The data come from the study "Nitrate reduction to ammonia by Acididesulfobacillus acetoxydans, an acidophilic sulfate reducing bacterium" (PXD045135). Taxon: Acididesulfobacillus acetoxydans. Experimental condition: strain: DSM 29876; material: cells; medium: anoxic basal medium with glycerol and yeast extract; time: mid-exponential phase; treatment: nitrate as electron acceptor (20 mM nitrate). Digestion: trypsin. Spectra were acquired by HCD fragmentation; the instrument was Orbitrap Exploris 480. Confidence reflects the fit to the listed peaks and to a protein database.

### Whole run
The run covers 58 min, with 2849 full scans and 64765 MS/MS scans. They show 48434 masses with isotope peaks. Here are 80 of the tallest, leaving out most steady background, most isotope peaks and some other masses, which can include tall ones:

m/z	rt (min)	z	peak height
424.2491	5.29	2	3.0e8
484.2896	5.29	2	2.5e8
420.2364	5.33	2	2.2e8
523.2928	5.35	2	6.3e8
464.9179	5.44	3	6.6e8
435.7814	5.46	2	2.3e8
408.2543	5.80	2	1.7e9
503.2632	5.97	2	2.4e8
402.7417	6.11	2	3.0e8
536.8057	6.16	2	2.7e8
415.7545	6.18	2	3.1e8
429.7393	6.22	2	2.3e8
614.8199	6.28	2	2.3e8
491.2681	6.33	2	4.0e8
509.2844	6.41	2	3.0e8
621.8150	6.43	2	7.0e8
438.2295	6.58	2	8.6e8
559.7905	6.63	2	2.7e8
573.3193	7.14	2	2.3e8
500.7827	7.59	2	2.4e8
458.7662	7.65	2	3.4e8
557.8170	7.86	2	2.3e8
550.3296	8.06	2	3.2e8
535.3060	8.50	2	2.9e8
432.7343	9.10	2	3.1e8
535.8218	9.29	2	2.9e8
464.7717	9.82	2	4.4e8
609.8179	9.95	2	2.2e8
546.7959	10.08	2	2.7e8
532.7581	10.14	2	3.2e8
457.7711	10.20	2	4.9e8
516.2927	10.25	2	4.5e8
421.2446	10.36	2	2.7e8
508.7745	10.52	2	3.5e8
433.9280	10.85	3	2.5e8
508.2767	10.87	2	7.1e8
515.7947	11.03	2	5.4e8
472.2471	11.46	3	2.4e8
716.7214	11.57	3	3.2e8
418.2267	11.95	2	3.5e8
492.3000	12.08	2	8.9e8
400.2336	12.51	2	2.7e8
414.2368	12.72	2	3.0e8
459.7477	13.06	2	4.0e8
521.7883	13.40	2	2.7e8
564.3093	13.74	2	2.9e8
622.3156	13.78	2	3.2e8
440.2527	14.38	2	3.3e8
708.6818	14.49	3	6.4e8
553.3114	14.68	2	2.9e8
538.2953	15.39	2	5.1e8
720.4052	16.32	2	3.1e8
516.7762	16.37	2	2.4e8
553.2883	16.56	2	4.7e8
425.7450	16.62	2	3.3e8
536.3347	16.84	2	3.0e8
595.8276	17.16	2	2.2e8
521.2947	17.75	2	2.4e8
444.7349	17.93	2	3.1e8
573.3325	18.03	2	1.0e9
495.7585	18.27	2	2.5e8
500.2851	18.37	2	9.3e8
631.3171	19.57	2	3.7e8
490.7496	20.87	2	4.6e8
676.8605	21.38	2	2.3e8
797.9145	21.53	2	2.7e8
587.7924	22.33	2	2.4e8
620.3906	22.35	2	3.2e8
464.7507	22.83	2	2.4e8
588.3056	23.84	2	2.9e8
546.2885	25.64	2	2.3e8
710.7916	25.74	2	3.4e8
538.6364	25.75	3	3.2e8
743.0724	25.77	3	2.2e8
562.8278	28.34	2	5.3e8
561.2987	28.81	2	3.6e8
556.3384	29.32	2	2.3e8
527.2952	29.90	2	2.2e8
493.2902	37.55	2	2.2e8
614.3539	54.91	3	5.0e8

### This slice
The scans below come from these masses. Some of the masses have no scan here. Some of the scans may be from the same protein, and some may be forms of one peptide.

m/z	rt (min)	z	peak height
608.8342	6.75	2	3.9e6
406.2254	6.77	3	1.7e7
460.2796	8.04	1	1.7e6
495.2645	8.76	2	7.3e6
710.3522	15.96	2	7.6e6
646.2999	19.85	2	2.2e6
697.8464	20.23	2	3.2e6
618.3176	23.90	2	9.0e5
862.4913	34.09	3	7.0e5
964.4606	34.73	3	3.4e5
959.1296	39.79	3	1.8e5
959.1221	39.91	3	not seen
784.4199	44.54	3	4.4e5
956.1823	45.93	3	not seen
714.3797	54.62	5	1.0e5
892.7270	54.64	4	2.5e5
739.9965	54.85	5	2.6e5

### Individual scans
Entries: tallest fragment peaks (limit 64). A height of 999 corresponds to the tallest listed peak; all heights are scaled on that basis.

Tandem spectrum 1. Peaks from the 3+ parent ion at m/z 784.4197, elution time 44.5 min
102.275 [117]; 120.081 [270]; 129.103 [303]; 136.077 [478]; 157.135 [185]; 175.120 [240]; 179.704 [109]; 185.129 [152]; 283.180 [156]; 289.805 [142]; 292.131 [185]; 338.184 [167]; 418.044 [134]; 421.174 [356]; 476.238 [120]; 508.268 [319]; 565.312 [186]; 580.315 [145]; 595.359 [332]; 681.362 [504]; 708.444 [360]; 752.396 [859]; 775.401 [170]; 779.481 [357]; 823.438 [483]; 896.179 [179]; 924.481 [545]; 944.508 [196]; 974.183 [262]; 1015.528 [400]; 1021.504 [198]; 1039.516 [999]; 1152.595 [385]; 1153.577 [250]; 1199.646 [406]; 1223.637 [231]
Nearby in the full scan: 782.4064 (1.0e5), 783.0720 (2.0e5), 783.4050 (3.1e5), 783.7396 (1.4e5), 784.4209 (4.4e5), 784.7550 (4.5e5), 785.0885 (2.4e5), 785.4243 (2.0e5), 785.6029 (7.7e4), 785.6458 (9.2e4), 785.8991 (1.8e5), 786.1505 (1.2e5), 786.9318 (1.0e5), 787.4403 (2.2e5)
Top candidate: AGYEPGKQIALAIDTAATELYR
Match confidence: 0.99
Annotation: 136.077 = imm. Y; 157.135 = internal IA-CO; 175.120 = y1; 185.129 = internal IA; 283.180 = internal PGK; 292.131 = b3; 338.184 = y2; 421.174 = b4; 508.268 = b10²⁺; 580.315 = y4; 595.359 = internal PGKQIA; 681.362 = y5; 752.396 = y6; 823.438 = y7; 924.481 = y8; 1015.528 = b10; 1021.504 = y9-H2O; 1039.516 = y9; 1152.595 = y10; 1199.646 = b12; 1223.637 = y11

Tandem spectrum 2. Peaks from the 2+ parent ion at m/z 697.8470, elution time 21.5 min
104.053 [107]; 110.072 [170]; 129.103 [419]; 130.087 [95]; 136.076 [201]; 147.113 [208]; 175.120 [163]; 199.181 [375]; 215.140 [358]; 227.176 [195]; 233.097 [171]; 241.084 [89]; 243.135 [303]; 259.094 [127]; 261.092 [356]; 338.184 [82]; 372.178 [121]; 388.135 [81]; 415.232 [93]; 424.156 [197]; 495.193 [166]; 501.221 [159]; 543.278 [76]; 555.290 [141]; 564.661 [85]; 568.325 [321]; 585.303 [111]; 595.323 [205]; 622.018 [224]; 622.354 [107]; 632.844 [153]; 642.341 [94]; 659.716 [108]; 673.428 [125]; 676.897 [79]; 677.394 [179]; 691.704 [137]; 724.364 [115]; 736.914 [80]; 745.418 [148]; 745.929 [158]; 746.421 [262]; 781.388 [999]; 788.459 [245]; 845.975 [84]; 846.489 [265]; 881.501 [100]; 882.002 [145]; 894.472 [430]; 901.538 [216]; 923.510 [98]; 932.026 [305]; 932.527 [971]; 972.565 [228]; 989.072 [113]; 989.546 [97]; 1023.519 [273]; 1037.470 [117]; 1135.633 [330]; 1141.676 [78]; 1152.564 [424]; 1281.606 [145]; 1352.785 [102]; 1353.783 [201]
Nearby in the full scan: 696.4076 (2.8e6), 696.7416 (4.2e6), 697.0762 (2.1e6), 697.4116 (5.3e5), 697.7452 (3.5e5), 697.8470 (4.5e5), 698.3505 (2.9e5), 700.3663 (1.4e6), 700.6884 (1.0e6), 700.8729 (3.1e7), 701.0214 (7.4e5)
Top candidate: IEEELGESAVYR
Match confidence: 0.99
Annotation: 136.076 = imm. Y; 175.120 = y1; 215.140 = a2; 243.135 = b2; 338.184 = y2; 372.178 = b3; 388.135 = internal EEE; 501.221 = b4; 595.323 = y5; 724.364 = y6; 781.388 = y7; 894.472 = y8; 1023.519 = y9; 1152.564 = y10; 1281.606 = y11

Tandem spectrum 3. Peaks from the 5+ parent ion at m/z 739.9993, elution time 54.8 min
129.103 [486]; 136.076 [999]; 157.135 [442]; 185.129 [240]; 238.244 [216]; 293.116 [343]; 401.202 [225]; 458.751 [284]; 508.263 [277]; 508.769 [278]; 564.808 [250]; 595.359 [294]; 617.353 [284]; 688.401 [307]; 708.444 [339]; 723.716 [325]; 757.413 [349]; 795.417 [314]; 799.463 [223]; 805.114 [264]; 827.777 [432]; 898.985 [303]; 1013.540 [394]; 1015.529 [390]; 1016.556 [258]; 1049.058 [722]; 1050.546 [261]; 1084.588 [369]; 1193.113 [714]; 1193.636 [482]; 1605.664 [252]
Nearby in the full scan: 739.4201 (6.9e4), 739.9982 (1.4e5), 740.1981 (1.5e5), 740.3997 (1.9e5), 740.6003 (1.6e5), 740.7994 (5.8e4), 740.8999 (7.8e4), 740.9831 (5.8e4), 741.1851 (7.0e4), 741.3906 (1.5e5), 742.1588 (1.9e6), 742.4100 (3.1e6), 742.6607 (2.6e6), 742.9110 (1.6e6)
Top candidate: AGYEPGKQIALAIDTAATELYRDGIYNLAGEGVKK
Match confidence: 0.60
Annotation: 129.103 = y1-H2O; 136.076 = imm. Y; 401.202 = internal AIDT; 508.263 = b10²⁺; 508.769 = b10²⁺ 13C; 564.808 = b11²⁺; 595.359 = internal PGKQIA; 617.353 = y6; 688.401 = y7; 795.417 = y22³⁺; 1013.540 = y18²⁺; 1015.529 = b10; 1049.058 = y19²⁺; 1084.588 = y20²⁺

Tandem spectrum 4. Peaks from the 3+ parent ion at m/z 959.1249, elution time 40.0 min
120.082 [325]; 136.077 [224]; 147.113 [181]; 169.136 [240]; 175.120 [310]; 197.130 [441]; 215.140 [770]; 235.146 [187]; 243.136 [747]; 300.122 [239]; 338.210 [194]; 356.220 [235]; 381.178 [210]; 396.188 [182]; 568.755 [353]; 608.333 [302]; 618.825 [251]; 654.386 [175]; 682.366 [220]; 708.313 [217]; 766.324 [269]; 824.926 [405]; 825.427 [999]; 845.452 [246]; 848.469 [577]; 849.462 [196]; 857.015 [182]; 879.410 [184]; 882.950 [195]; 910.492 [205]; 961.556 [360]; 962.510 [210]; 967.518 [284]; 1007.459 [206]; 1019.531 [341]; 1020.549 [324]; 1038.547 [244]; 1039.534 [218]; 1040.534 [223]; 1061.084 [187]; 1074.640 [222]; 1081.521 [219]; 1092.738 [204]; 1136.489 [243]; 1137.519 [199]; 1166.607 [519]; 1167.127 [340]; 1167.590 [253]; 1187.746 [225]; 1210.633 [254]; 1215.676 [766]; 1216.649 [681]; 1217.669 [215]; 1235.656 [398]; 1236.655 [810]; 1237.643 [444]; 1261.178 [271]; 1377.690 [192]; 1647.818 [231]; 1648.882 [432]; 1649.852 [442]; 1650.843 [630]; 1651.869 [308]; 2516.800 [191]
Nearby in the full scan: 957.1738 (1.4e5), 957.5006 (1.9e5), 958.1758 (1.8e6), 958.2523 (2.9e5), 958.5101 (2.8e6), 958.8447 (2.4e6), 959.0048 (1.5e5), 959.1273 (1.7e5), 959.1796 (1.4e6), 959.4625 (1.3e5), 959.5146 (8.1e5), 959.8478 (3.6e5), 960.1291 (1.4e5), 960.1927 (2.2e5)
Top candidate: HADNNVDIQEFMVM[Oxidation]PVGAANFAEALR
Match confidence: 0.55
Could also be: HADNNVDIQEFM[Oxidation]VMPVGAANFAEALR (0.35)
The fragments leave the site open.
Annotation, taking the likeliest candidate: 120.082 = imm. F; 175.120 = y1; 568.755 = b10²⁺; 608.333 = y12²⁺; 766.324 = b7; 879.410 = b8; 962.510 = y9; 1007.459 = b9; 1019.531 = y10; 1136.489 = b10; 1215.676 = y12

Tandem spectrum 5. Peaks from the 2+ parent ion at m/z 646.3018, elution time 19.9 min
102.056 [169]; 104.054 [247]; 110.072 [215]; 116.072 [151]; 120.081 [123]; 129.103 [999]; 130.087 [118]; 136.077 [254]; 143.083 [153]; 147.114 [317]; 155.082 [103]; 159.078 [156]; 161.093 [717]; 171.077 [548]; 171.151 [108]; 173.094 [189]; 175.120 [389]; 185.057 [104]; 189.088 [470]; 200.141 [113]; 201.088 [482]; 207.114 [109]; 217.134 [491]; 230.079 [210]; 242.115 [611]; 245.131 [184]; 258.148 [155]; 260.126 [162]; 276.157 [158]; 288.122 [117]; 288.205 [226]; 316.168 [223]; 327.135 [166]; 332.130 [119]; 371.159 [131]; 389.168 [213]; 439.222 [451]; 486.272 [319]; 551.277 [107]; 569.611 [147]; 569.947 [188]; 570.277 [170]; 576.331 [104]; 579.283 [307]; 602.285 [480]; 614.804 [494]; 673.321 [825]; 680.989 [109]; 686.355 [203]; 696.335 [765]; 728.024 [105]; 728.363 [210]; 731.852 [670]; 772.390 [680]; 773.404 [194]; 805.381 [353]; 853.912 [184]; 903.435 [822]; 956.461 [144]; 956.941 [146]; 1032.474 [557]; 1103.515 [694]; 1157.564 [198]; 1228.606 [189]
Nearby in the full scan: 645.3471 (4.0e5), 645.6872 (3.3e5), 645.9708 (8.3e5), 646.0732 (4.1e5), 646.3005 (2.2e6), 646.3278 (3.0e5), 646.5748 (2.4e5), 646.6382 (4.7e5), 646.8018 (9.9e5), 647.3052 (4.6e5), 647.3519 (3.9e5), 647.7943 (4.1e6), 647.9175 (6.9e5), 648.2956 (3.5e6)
Top candidate: TSAEMVAYYEK
Match confidence: 0.99
Annotation: 102.056 = imm. E; 104.054 = imm. M; 129.103 = y1-H2O; 130.087 = y1-NH3; 136.077 = imm. Y; 147.114 = y1; 159.078 = internal SA; 161.093 = a2; 171.077 = b2-H2O; 173.094 = internal AE-CO; 189.088 = b2; 201.088 = internal AE; 242.115 = b3-H2O; 258.148 = y2-H2O; 260.126 = b3; 276.157 = y2; 288.122 = internal SAE; 327.135 = internal YY; 332.130 = internal AEM; 371.159 = b4-H2O; 389.168 = b4; 439.222 = y3; 602.285 = y4; 673.321 = y5; 772.390 = y6; 903.435 = y7; 1032.474 = y8; 1103.515 = y9

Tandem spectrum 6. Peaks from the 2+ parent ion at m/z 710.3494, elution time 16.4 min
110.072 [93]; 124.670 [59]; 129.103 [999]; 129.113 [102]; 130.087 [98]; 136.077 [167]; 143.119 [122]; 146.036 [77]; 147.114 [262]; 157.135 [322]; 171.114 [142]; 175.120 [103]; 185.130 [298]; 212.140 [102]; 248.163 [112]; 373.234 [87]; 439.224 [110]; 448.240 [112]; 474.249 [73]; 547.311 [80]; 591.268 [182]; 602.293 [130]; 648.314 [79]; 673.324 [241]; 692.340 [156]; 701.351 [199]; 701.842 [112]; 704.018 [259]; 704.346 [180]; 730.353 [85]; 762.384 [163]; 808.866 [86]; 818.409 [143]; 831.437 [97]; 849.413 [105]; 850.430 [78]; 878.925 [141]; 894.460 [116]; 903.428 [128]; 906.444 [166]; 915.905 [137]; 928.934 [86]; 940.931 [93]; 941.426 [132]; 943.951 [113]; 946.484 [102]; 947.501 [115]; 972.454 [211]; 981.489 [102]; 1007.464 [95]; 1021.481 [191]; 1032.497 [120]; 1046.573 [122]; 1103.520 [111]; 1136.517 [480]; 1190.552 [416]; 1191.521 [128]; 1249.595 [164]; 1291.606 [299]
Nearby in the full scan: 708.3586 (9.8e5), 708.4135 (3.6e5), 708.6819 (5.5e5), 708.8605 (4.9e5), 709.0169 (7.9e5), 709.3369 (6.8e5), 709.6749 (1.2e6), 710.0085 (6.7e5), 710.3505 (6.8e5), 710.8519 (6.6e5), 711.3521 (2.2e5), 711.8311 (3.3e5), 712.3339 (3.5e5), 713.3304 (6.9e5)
Compared with scan 5, this peptide measures about 128.10 Da heavier. Shared peaks include scan 5's y1, y3, y4, y5, y7, y8 and y9.
Top candidate: KTSAEMVAYYEK
Match confidence: 0.99
Annotation: 129.103 = y1-H2O; 130.087 = y1-NH3; 136.077 = imm. Y; 147.114 = y1; 212.140 = b2-H2O; 439.224 = y3; 602.293 = y4; 648.314 = b6; 673.324 = y5; 701.351 = p-H2O²⁺; 701.842 = p-NH3²⁺; 730.353 = b7-NH3; 818.409 = b8; 903.428 = y7; 981.489 = b9; 1032.497 = y8; 1103.520 = y9; 1190.552 = y10; 1291.606 = y11

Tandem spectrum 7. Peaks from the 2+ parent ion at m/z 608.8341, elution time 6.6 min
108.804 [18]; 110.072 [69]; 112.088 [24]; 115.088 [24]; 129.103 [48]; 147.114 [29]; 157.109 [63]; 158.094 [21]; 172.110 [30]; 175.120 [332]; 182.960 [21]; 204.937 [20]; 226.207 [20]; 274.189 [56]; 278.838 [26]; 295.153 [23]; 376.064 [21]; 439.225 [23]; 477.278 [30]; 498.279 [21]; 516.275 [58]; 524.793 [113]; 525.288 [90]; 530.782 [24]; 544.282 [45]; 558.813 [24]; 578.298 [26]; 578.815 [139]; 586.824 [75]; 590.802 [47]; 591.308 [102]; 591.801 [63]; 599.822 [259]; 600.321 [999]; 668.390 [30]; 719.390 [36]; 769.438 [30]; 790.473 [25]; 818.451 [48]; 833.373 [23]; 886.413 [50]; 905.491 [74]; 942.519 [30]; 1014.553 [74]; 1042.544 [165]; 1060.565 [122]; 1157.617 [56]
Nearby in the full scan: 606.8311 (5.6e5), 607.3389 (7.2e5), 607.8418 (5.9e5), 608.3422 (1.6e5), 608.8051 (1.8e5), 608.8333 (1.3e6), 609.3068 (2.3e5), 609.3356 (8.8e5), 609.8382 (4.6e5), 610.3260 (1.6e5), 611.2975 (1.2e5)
Top candidate: RAGYTAVVSHR
Match confidence: 0.99
Annotation: 110.072 = imm. H; 112.088 = imm. R-NH3; 157.109 = y1-H2O; 158.094 = y1-NH3; 175.120 = y1; 295.153 = y2-NH3; 498.279 = y4; 530.782 = y10²⁺; 599.822 = p-H2O²⁺; 600.321 = p-NH3²⁺; 668.390 = y6; 719.390 = b7; 769.438 = y7; 818.451 = b8; 905.491 = b9; 1014.553 = a10; 1042.544 = b10; 1060.565 = y10

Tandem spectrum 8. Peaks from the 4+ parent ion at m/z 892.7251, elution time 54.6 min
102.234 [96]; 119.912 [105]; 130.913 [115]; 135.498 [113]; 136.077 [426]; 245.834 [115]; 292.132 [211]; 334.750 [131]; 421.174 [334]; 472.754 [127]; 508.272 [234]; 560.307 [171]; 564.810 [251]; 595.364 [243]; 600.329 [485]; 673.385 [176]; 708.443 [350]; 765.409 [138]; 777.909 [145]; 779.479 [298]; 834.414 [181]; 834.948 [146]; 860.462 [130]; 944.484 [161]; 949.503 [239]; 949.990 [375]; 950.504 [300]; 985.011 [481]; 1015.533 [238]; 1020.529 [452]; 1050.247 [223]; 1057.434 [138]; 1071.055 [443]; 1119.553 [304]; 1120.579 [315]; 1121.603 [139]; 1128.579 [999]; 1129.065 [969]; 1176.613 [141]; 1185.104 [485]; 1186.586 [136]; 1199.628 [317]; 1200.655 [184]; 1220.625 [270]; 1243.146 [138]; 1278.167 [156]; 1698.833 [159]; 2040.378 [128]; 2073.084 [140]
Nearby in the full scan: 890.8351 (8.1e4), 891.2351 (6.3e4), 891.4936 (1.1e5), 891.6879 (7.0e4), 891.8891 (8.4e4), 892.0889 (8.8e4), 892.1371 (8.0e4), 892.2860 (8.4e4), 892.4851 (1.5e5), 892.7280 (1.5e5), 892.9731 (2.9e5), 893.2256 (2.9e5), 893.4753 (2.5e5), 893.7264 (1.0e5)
Against scan 1, this peptide measures about 1216.63 Da heavier. Shared peaks include that scan's b3, b4, b10, b10²⁺ and b12.
Top candidate: AGYEPGKQIALAIDTAATELYRDGIYNLAGEGVK
Match confidence: 0.90
Annotation: 136.077 = imm. Y; 292.132 = b3; 421.174 = b4; 472.754 = b9²⁺; 508.272 = b10²⁺; 560.307 = y6; 564.810 = b11²⁺; 595.364 = internal PGKQIA; 600.329 = b12²⁺; 673.385 = y7; 777.909 = y14²⁺; 944.484 = b9; 949.503 = y17²⁺; 950.504 = y9; 985.011 = y18²⁺; 1015.533 = b10; 1020.529 = y19²⁺; 1071.055 = y20²⁺; 1119.553 = y21-H2O²⁺; 1120.579 = y11; 1128.579 = y21²⁺; 1176.613 = y22-NH3²⁺; 1185.104 = y22²⁺; 1199.628 = b12; 1220.625 = y23²⁺

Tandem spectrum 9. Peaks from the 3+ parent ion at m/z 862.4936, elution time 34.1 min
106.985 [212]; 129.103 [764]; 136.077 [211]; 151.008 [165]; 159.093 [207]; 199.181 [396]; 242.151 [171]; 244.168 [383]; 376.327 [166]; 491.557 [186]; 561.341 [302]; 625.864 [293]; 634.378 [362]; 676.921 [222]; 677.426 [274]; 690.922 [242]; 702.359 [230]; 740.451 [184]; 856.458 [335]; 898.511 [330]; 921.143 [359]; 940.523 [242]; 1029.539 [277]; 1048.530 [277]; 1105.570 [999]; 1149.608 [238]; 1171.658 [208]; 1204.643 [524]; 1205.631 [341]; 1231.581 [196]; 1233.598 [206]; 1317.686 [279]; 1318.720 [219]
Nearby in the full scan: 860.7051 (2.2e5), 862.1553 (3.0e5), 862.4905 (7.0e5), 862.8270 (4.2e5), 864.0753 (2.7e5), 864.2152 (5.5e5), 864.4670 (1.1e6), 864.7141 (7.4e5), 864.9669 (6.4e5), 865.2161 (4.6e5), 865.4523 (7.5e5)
Top candidate: LLTERLGDKIQLVGDDLFVTNPK at M+1
Match confidence: 0.90
Annotation: 129.103 = y1-H2O; 199.181 = a2; 242.151 = internal IQ; 244.168 = y2; 561.341 = b10-H2O²⁺; 625.864 = b11-NH3²⁺; 634.378 = b11²⁺; 690.922 = b12²⁺; 740.451 = b13²⁺; 856.458 = p-NH3³⁺; 898.511 = b8; 940.523 = b17²⁺; 1048.530 = y9; 1105.570 = y10; 1204.643 = y11; 1317.686 = y12

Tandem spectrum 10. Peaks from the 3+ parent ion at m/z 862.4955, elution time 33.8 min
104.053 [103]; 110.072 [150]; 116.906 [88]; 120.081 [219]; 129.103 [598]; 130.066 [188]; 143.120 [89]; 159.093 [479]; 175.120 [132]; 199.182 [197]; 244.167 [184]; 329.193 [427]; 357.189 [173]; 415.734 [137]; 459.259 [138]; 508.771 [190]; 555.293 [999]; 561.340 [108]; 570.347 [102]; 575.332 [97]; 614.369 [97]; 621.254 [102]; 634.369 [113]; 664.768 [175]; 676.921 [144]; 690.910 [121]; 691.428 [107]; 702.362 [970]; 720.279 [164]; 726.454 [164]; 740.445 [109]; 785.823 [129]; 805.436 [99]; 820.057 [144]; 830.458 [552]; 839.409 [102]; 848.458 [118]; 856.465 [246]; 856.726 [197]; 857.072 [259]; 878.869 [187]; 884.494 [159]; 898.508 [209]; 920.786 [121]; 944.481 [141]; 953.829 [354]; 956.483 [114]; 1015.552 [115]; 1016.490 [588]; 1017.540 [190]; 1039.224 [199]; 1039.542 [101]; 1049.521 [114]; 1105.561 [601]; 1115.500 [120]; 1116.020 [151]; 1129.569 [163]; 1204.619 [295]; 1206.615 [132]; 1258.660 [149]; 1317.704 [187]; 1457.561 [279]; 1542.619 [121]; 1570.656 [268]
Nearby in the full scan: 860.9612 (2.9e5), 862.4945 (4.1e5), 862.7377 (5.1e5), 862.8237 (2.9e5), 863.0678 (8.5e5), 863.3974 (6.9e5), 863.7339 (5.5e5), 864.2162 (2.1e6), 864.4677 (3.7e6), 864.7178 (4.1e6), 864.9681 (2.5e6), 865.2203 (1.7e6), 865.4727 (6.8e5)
Top candidate: LLTERLGDKIQLVGDDLFVTNPK at M+1
Match confidence: 0.90
Annotation: 120.081 = imm. F; 129.103 = y1-H2O; 199.182 = a2; 244.167 = y2; 459.259 = y4; 561.340 = b10-H2O²⁺; 570.347 = b10²⁺; 634.369 = b11²⁺; 690.910 = b12²⁺; 726.454 = b6; 740.445 = b13²⁺; 856.465 = p-NH3³⁺; 898.508 = b8; 1105.561 = y10; 1204.619 = y11; 1317.704 = y12

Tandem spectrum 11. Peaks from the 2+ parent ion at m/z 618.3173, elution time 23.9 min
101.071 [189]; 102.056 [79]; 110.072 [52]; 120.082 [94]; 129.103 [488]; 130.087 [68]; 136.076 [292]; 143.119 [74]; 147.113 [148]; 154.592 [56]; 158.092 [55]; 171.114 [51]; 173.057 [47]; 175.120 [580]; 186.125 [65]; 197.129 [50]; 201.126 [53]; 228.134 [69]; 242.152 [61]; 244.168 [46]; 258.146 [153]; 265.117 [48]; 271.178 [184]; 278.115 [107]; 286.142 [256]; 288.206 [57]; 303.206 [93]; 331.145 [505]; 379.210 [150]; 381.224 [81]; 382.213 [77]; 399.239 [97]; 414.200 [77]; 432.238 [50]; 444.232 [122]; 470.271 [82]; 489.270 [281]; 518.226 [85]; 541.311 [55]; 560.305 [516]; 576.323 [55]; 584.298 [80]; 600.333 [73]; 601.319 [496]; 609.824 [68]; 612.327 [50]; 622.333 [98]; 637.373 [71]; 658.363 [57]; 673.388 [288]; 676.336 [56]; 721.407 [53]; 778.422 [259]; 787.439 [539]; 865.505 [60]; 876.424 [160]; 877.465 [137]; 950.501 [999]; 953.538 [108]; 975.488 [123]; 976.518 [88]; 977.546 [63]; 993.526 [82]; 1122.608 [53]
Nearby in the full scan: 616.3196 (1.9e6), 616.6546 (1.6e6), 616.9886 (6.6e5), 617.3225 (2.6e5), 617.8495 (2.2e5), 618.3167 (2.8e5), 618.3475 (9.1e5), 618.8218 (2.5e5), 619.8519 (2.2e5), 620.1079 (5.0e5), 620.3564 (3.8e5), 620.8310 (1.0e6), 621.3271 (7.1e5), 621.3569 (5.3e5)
Relative to scan 8, this peptide measures about 2332.25 Da lighter. Recurring here: scan 8's y6, y7 and y9.
Top candidate: DGIYNLAGEGVK
Match confidence: 0.99
Annotation: 102.056 = imm. E; 129.103 = y1-H2O; 130.087 = y1-NH3; 136.076 = imm. Y; 147.113 = y1; 173.057 = b2; 242.152 = internal LAG; 258.146 = a3; 286.142 = b3; 303.206 = y3; 432.238 = y4; 489.270 = y5; 560.305 = y6; 673.388 = y7; 676.336 = b6; 787.439 = y8; 950.501 = y9
Probable co-eluting peptide: AADRYGIEVVGVKDGFR, 3+, precursor 618.00. Ions: 175.120 = y1; 379.210 = y3; 622.333 = y5; 721.407 = y6; 778.422 = y7; 876.424 = b8

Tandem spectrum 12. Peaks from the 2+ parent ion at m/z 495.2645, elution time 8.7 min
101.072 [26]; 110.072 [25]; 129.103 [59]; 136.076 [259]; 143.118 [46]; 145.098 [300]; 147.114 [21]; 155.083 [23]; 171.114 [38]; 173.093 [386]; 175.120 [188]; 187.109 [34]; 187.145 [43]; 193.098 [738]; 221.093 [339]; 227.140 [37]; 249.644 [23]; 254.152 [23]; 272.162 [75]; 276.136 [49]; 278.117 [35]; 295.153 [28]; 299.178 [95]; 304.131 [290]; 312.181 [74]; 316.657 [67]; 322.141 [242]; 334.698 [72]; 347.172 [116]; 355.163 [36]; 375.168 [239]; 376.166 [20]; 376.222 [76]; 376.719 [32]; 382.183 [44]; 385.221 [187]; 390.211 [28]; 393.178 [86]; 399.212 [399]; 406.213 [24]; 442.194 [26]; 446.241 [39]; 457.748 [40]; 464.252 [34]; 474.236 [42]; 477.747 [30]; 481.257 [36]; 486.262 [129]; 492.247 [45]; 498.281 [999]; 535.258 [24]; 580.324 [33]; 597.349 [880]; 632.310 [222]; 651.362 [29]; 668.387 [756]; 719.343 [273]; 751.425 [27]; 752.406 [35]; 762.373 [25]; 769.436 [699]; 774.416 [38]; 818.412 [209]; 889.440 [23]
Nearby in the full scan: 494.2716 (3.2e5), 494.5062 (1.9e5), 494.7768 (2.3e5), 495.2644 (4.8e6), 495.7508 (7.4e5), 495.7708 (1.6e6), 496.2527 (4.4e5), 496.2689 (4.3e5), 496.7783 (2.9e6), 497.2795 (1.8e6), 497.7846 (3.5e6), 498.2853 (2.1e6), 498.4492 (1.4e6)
Relative to scan 7, this peptide measures about 227.14 Da lighter. Recurring here: scan 7's y1, y4, y6 and y7. Moved by the same mass: that scan's b7 to 492.247 (b5 here).
Top candidate: GYTAVVSHR
Match confidence: 0.99
Annotation: 110.072 = imm. H; 136.076 = imm. Y; 143.118 = internal AV-CO; 145.098 = internal TA-CO; 155.083 = internal TA-H2O; 171.114 = internal AV; 173.093 = internal TA; 175.120 = y1; 187.109 = internal VS; 193.098 = a2; 221.093 = b2; 249.644 = y4²⁺; 254.152 = internal TAV-H2O; 272.162 = internal TAV; 295.153 = y2-NH3; 299.178 = y5²⁺; 304.131 = b3-H2O; 312.181 = y2; 322.141 = b3; 334.698 = y6²⁺; 375.168 = b4-H2O; 382.183 = y3-NH3; 385.221 = y7²⁺; 393.178 = b4; 399.212 = y3; 457.748 = y8-H2O²⁺; 464.252 = a5; 474.236 = b5-H2O; 481.257 = y4-NH3; 486.262 = p-H2O²⁺; 492.247 = b5; 498.281 = y4; 580.324 = y5-NH3; 597.349 = y5; 651.362 = y6-NH3; 668.387 = y6; 751.425 = y7-H2O; 752.406 = y7-NH3; 769.436 = y7

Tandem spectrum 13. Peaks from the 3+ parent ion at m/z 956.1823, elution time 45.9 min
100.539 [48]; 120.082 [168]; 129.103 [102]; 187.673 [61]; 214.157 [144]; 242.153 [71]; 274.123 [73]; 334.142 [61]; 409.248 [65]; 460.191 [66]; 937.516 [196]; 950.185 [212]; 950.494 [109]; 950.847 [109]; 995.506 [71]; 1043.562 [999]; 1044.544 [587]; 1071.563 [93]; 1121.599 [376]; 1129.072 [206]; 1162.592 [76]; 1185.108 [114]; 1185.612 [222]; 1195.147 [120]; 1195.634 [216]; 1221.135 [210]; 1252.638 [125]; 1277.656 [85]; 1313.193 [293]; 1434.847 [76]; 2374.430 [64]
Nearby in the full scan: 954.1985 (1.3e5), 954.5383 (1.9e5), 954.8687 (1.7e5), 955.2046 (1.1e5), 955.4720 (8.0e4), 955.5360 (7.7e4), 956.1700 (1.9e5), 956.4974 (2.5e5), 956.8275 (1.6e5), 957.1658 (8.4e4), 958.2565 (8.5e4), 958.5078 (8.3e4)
Top candidate: QIALAIDTAATELYRDGIYN[Deamidated]LAGEGVK
Match confidence: 0.35
Annotation: 129.103 = y1-H2O; 214.157 = a2; 242.153 = b2; 409.248 = b4-NH3; 950.185 = p-H2O³⁺; 950.494 = p-NH3³⁺; 1071.563 = y20²⁺; 1121.599 = y11; 1129.072 = y21²⁺; 1185.612 = y22²⁺; 1221.135 = y23²⁺; 1277.656 = y24²⁺; 1313.193 = y25²⁺

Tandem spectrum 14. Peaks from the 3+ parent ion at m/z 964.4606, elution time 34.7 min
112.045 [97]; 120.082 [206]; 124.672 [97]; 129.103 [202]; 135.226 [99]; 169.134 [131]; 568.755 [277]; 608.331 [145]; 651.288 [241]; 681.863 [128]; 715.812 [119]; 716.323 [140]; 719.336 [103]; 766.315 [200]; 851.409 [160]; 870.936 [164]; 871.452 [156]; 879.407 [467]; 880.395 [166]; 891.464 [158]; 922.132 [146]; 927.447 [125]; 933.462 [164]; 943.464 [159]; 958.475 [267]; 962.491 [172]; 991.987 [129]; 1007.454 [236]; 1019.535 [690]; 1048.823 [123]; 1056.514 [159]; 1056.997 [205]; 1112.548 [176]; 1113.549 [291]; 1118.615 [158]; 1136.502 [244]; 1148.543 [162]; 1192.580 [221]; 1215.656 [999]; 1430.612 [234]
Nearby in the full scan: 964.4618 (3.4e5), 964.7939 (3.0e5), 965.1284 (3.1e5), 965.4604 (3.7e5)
Top candidate: HADNNVDIQEFM[Oxidation]VM[Oxidation]PVGAANFAEALR
Match confidence: 0.90
Annotation: 120.082 = imm. F; 568.755 = b10²⁺; 608.331 = y12²⁺; 651.288 = b6; 715.812 = b12²⁺; 766.315 = b7; 851.409 = a8; 879.407 = b8; 891.464 = y8; 1007.454 = b9; 1019.535 = y10; 1118.615 = y11; 1136.502 = b10; 1215.656 = y12; 1430.612 = b12

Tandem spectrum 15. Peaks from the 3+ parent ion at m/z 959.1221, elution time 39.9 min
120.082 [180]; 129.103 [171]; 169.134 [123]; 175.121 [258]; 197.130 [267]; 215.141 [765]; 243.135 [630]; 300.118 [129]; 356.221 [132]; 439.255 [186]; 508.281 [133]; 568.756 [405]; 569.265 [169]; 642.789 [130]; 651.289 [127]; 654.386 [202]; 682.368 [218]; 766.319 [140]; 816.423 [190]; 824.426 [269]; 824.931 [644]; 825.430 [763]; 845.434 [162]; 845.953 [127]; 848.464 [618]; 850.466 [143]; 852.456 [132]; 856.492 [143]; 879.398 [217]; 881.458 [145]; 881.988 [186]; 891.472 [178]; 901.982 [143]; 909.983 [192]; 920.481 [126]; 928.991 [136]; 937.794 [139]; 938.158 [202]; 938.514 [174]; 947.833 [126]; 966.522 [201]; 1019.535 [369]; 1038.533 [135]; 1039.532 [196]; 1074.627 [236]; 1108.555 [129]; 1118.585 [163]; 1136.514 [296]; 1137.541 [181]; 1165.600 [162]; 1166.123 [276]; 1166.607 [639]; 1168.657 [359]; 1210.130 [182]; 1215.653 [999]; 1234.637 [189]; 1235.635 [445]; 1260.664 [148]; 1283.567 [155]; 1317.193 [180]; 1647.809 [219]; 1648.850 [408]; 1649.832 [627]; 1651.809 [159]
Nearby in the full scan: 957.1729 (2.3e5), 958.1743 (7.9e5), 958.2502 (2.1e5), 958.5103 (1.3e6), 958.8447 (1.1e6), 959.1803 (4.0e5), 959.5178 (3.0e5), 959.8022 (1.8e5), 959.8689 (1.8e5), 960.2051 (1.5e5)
Compared with scan 14, the neutral mass is about 16.02 Da lighter. Recurring here: scan 14's b6, b7, b8, b10, b10²⁺, y8, y10 and y12.
Top candidate: HADNNVDIQEFMVM[Oxidation]PVGAANFAEALR
Match confidence: 0.55
Could also be: HADNNVDIQEFM[Oxidation]VMPVGAANFAEALR (0.35)
The fragments leave the site open.
Annotation, taking the likeliest candidate: 120.082 = imm. F; 175.121 = y1; 568.756 = b10²⁺; 651.289 = b6; 766.319 = b7; 879.398 = b8; 891.472 = y8; 937.794 = p-CH4SO³⁺; 1019.535 = y10; 1118.585 = y11; 1136.514 = b10; 1215.653 = y12; 1283.567 = b11

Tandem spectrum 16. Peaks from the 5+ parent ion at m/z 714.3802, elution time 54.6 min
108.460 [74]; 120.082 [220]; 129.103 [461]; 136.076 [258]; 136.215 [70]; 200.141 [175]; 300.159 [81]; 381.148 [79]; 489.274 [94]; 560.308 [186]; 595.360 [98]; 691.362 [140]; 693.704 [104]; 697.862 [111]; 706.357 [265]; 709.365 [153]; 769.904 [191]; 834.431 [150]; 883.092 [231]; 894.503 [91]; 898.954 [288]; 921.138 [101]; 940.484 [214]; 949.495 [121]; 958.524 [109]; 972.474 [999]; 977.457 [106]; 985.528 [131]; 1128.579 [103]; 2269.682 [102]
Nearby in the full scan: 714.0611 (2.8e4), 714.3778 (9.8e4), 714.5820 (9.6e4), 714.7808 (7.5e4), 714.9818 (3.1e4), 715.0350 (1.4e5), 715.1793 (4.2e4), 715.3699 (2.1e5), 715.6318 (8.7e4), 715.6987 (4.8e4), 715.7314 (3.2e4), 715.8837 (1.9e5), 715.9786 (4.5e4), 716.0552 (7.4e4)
The same neutral mass as scan 8, at another charge and at about the same time. Recurring here: scan 8's y6, y17²⁺ and y21²⁺.
Top candidate: AGYEPGKQIALAIDTAATELYRDGIYNLAGEGVK
Match confidence: 0.60
Annotation: 129.103 = y1-H2O; 136.076 = imm. Y; 300.159 = internal AID; 489.274 = y5; 560.308 = y6; 595.360 = internal PGKQIA; 834.431 = y15²⁺; 898.954 = y16²⁺; 940.484 = y17-H2O²⁺; 949.495 = y17²⁺; 1128.579 = y21²⁺

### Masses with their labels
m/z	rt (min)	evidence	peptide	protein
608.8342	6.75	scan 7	RAGYTAVVSHR	eno
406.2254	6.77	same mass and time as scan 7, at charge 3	RAGYTAVVSHR	eno
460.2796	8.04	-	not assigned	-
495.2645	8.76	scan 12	GYTAVVSHR	eno
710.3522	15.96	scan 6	KTSAEMVAYYEK	eno
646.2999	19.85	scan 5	TSAEMVAYYEK	eno
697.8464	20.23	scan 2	IEEELGESAVYR	eno
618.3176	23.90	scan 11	DGIYNLAGEGVK	eno
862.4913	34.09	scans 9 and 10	LLTERLGDKIQLVGDDLFVTNPK at M+1	eno
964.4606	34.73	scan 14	HADNNVDIQEFM[Oxidation]VM[Oxidation]PVGAANFAEALR	eno
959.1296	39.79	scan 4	HADNNVDIQEFMVM[Oxidation]PVGAANFAEALR (site uncertain)	eno
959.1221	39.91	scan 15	HADNNVDIQEFMVM[Oxidation]PVGAANFAEALR (site uncertain)	eno
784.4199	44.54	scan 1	AGYEPGKQIALAIDTAATELYR	eno
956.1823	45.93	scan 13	QIALAIDTAATELYRDGIYN[Deamidated]LAGEGVK (only a guess)	eno, if the peptide is right
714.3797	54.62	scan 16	AGYEPGKQIALAIDTAATELYRDGIYNLAGEGVK (uncertain)	eno, if the peptide is right
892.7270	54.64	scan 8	AGYEPGKQIALAIDTAATELYRDGIYNLAGEGVK	eno
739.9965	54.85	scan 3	AGYEPGKQIALAIDTAATELYRDGIYNLAGEGVKK (uncertain)	eno, if the peptide is right

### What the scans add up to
- Scans 1, 2, 4, 5, 6, 7, 8, 9, 10, 11, 12, 14 and 15: 10 peptides of Enolase (eno, A0A8S0W6A8). These scans cover residues 155-180, 229-274, 298-320, 356-366 and 407-418 of its 425 residues. Scans 3, 13 and 16 may belong here too.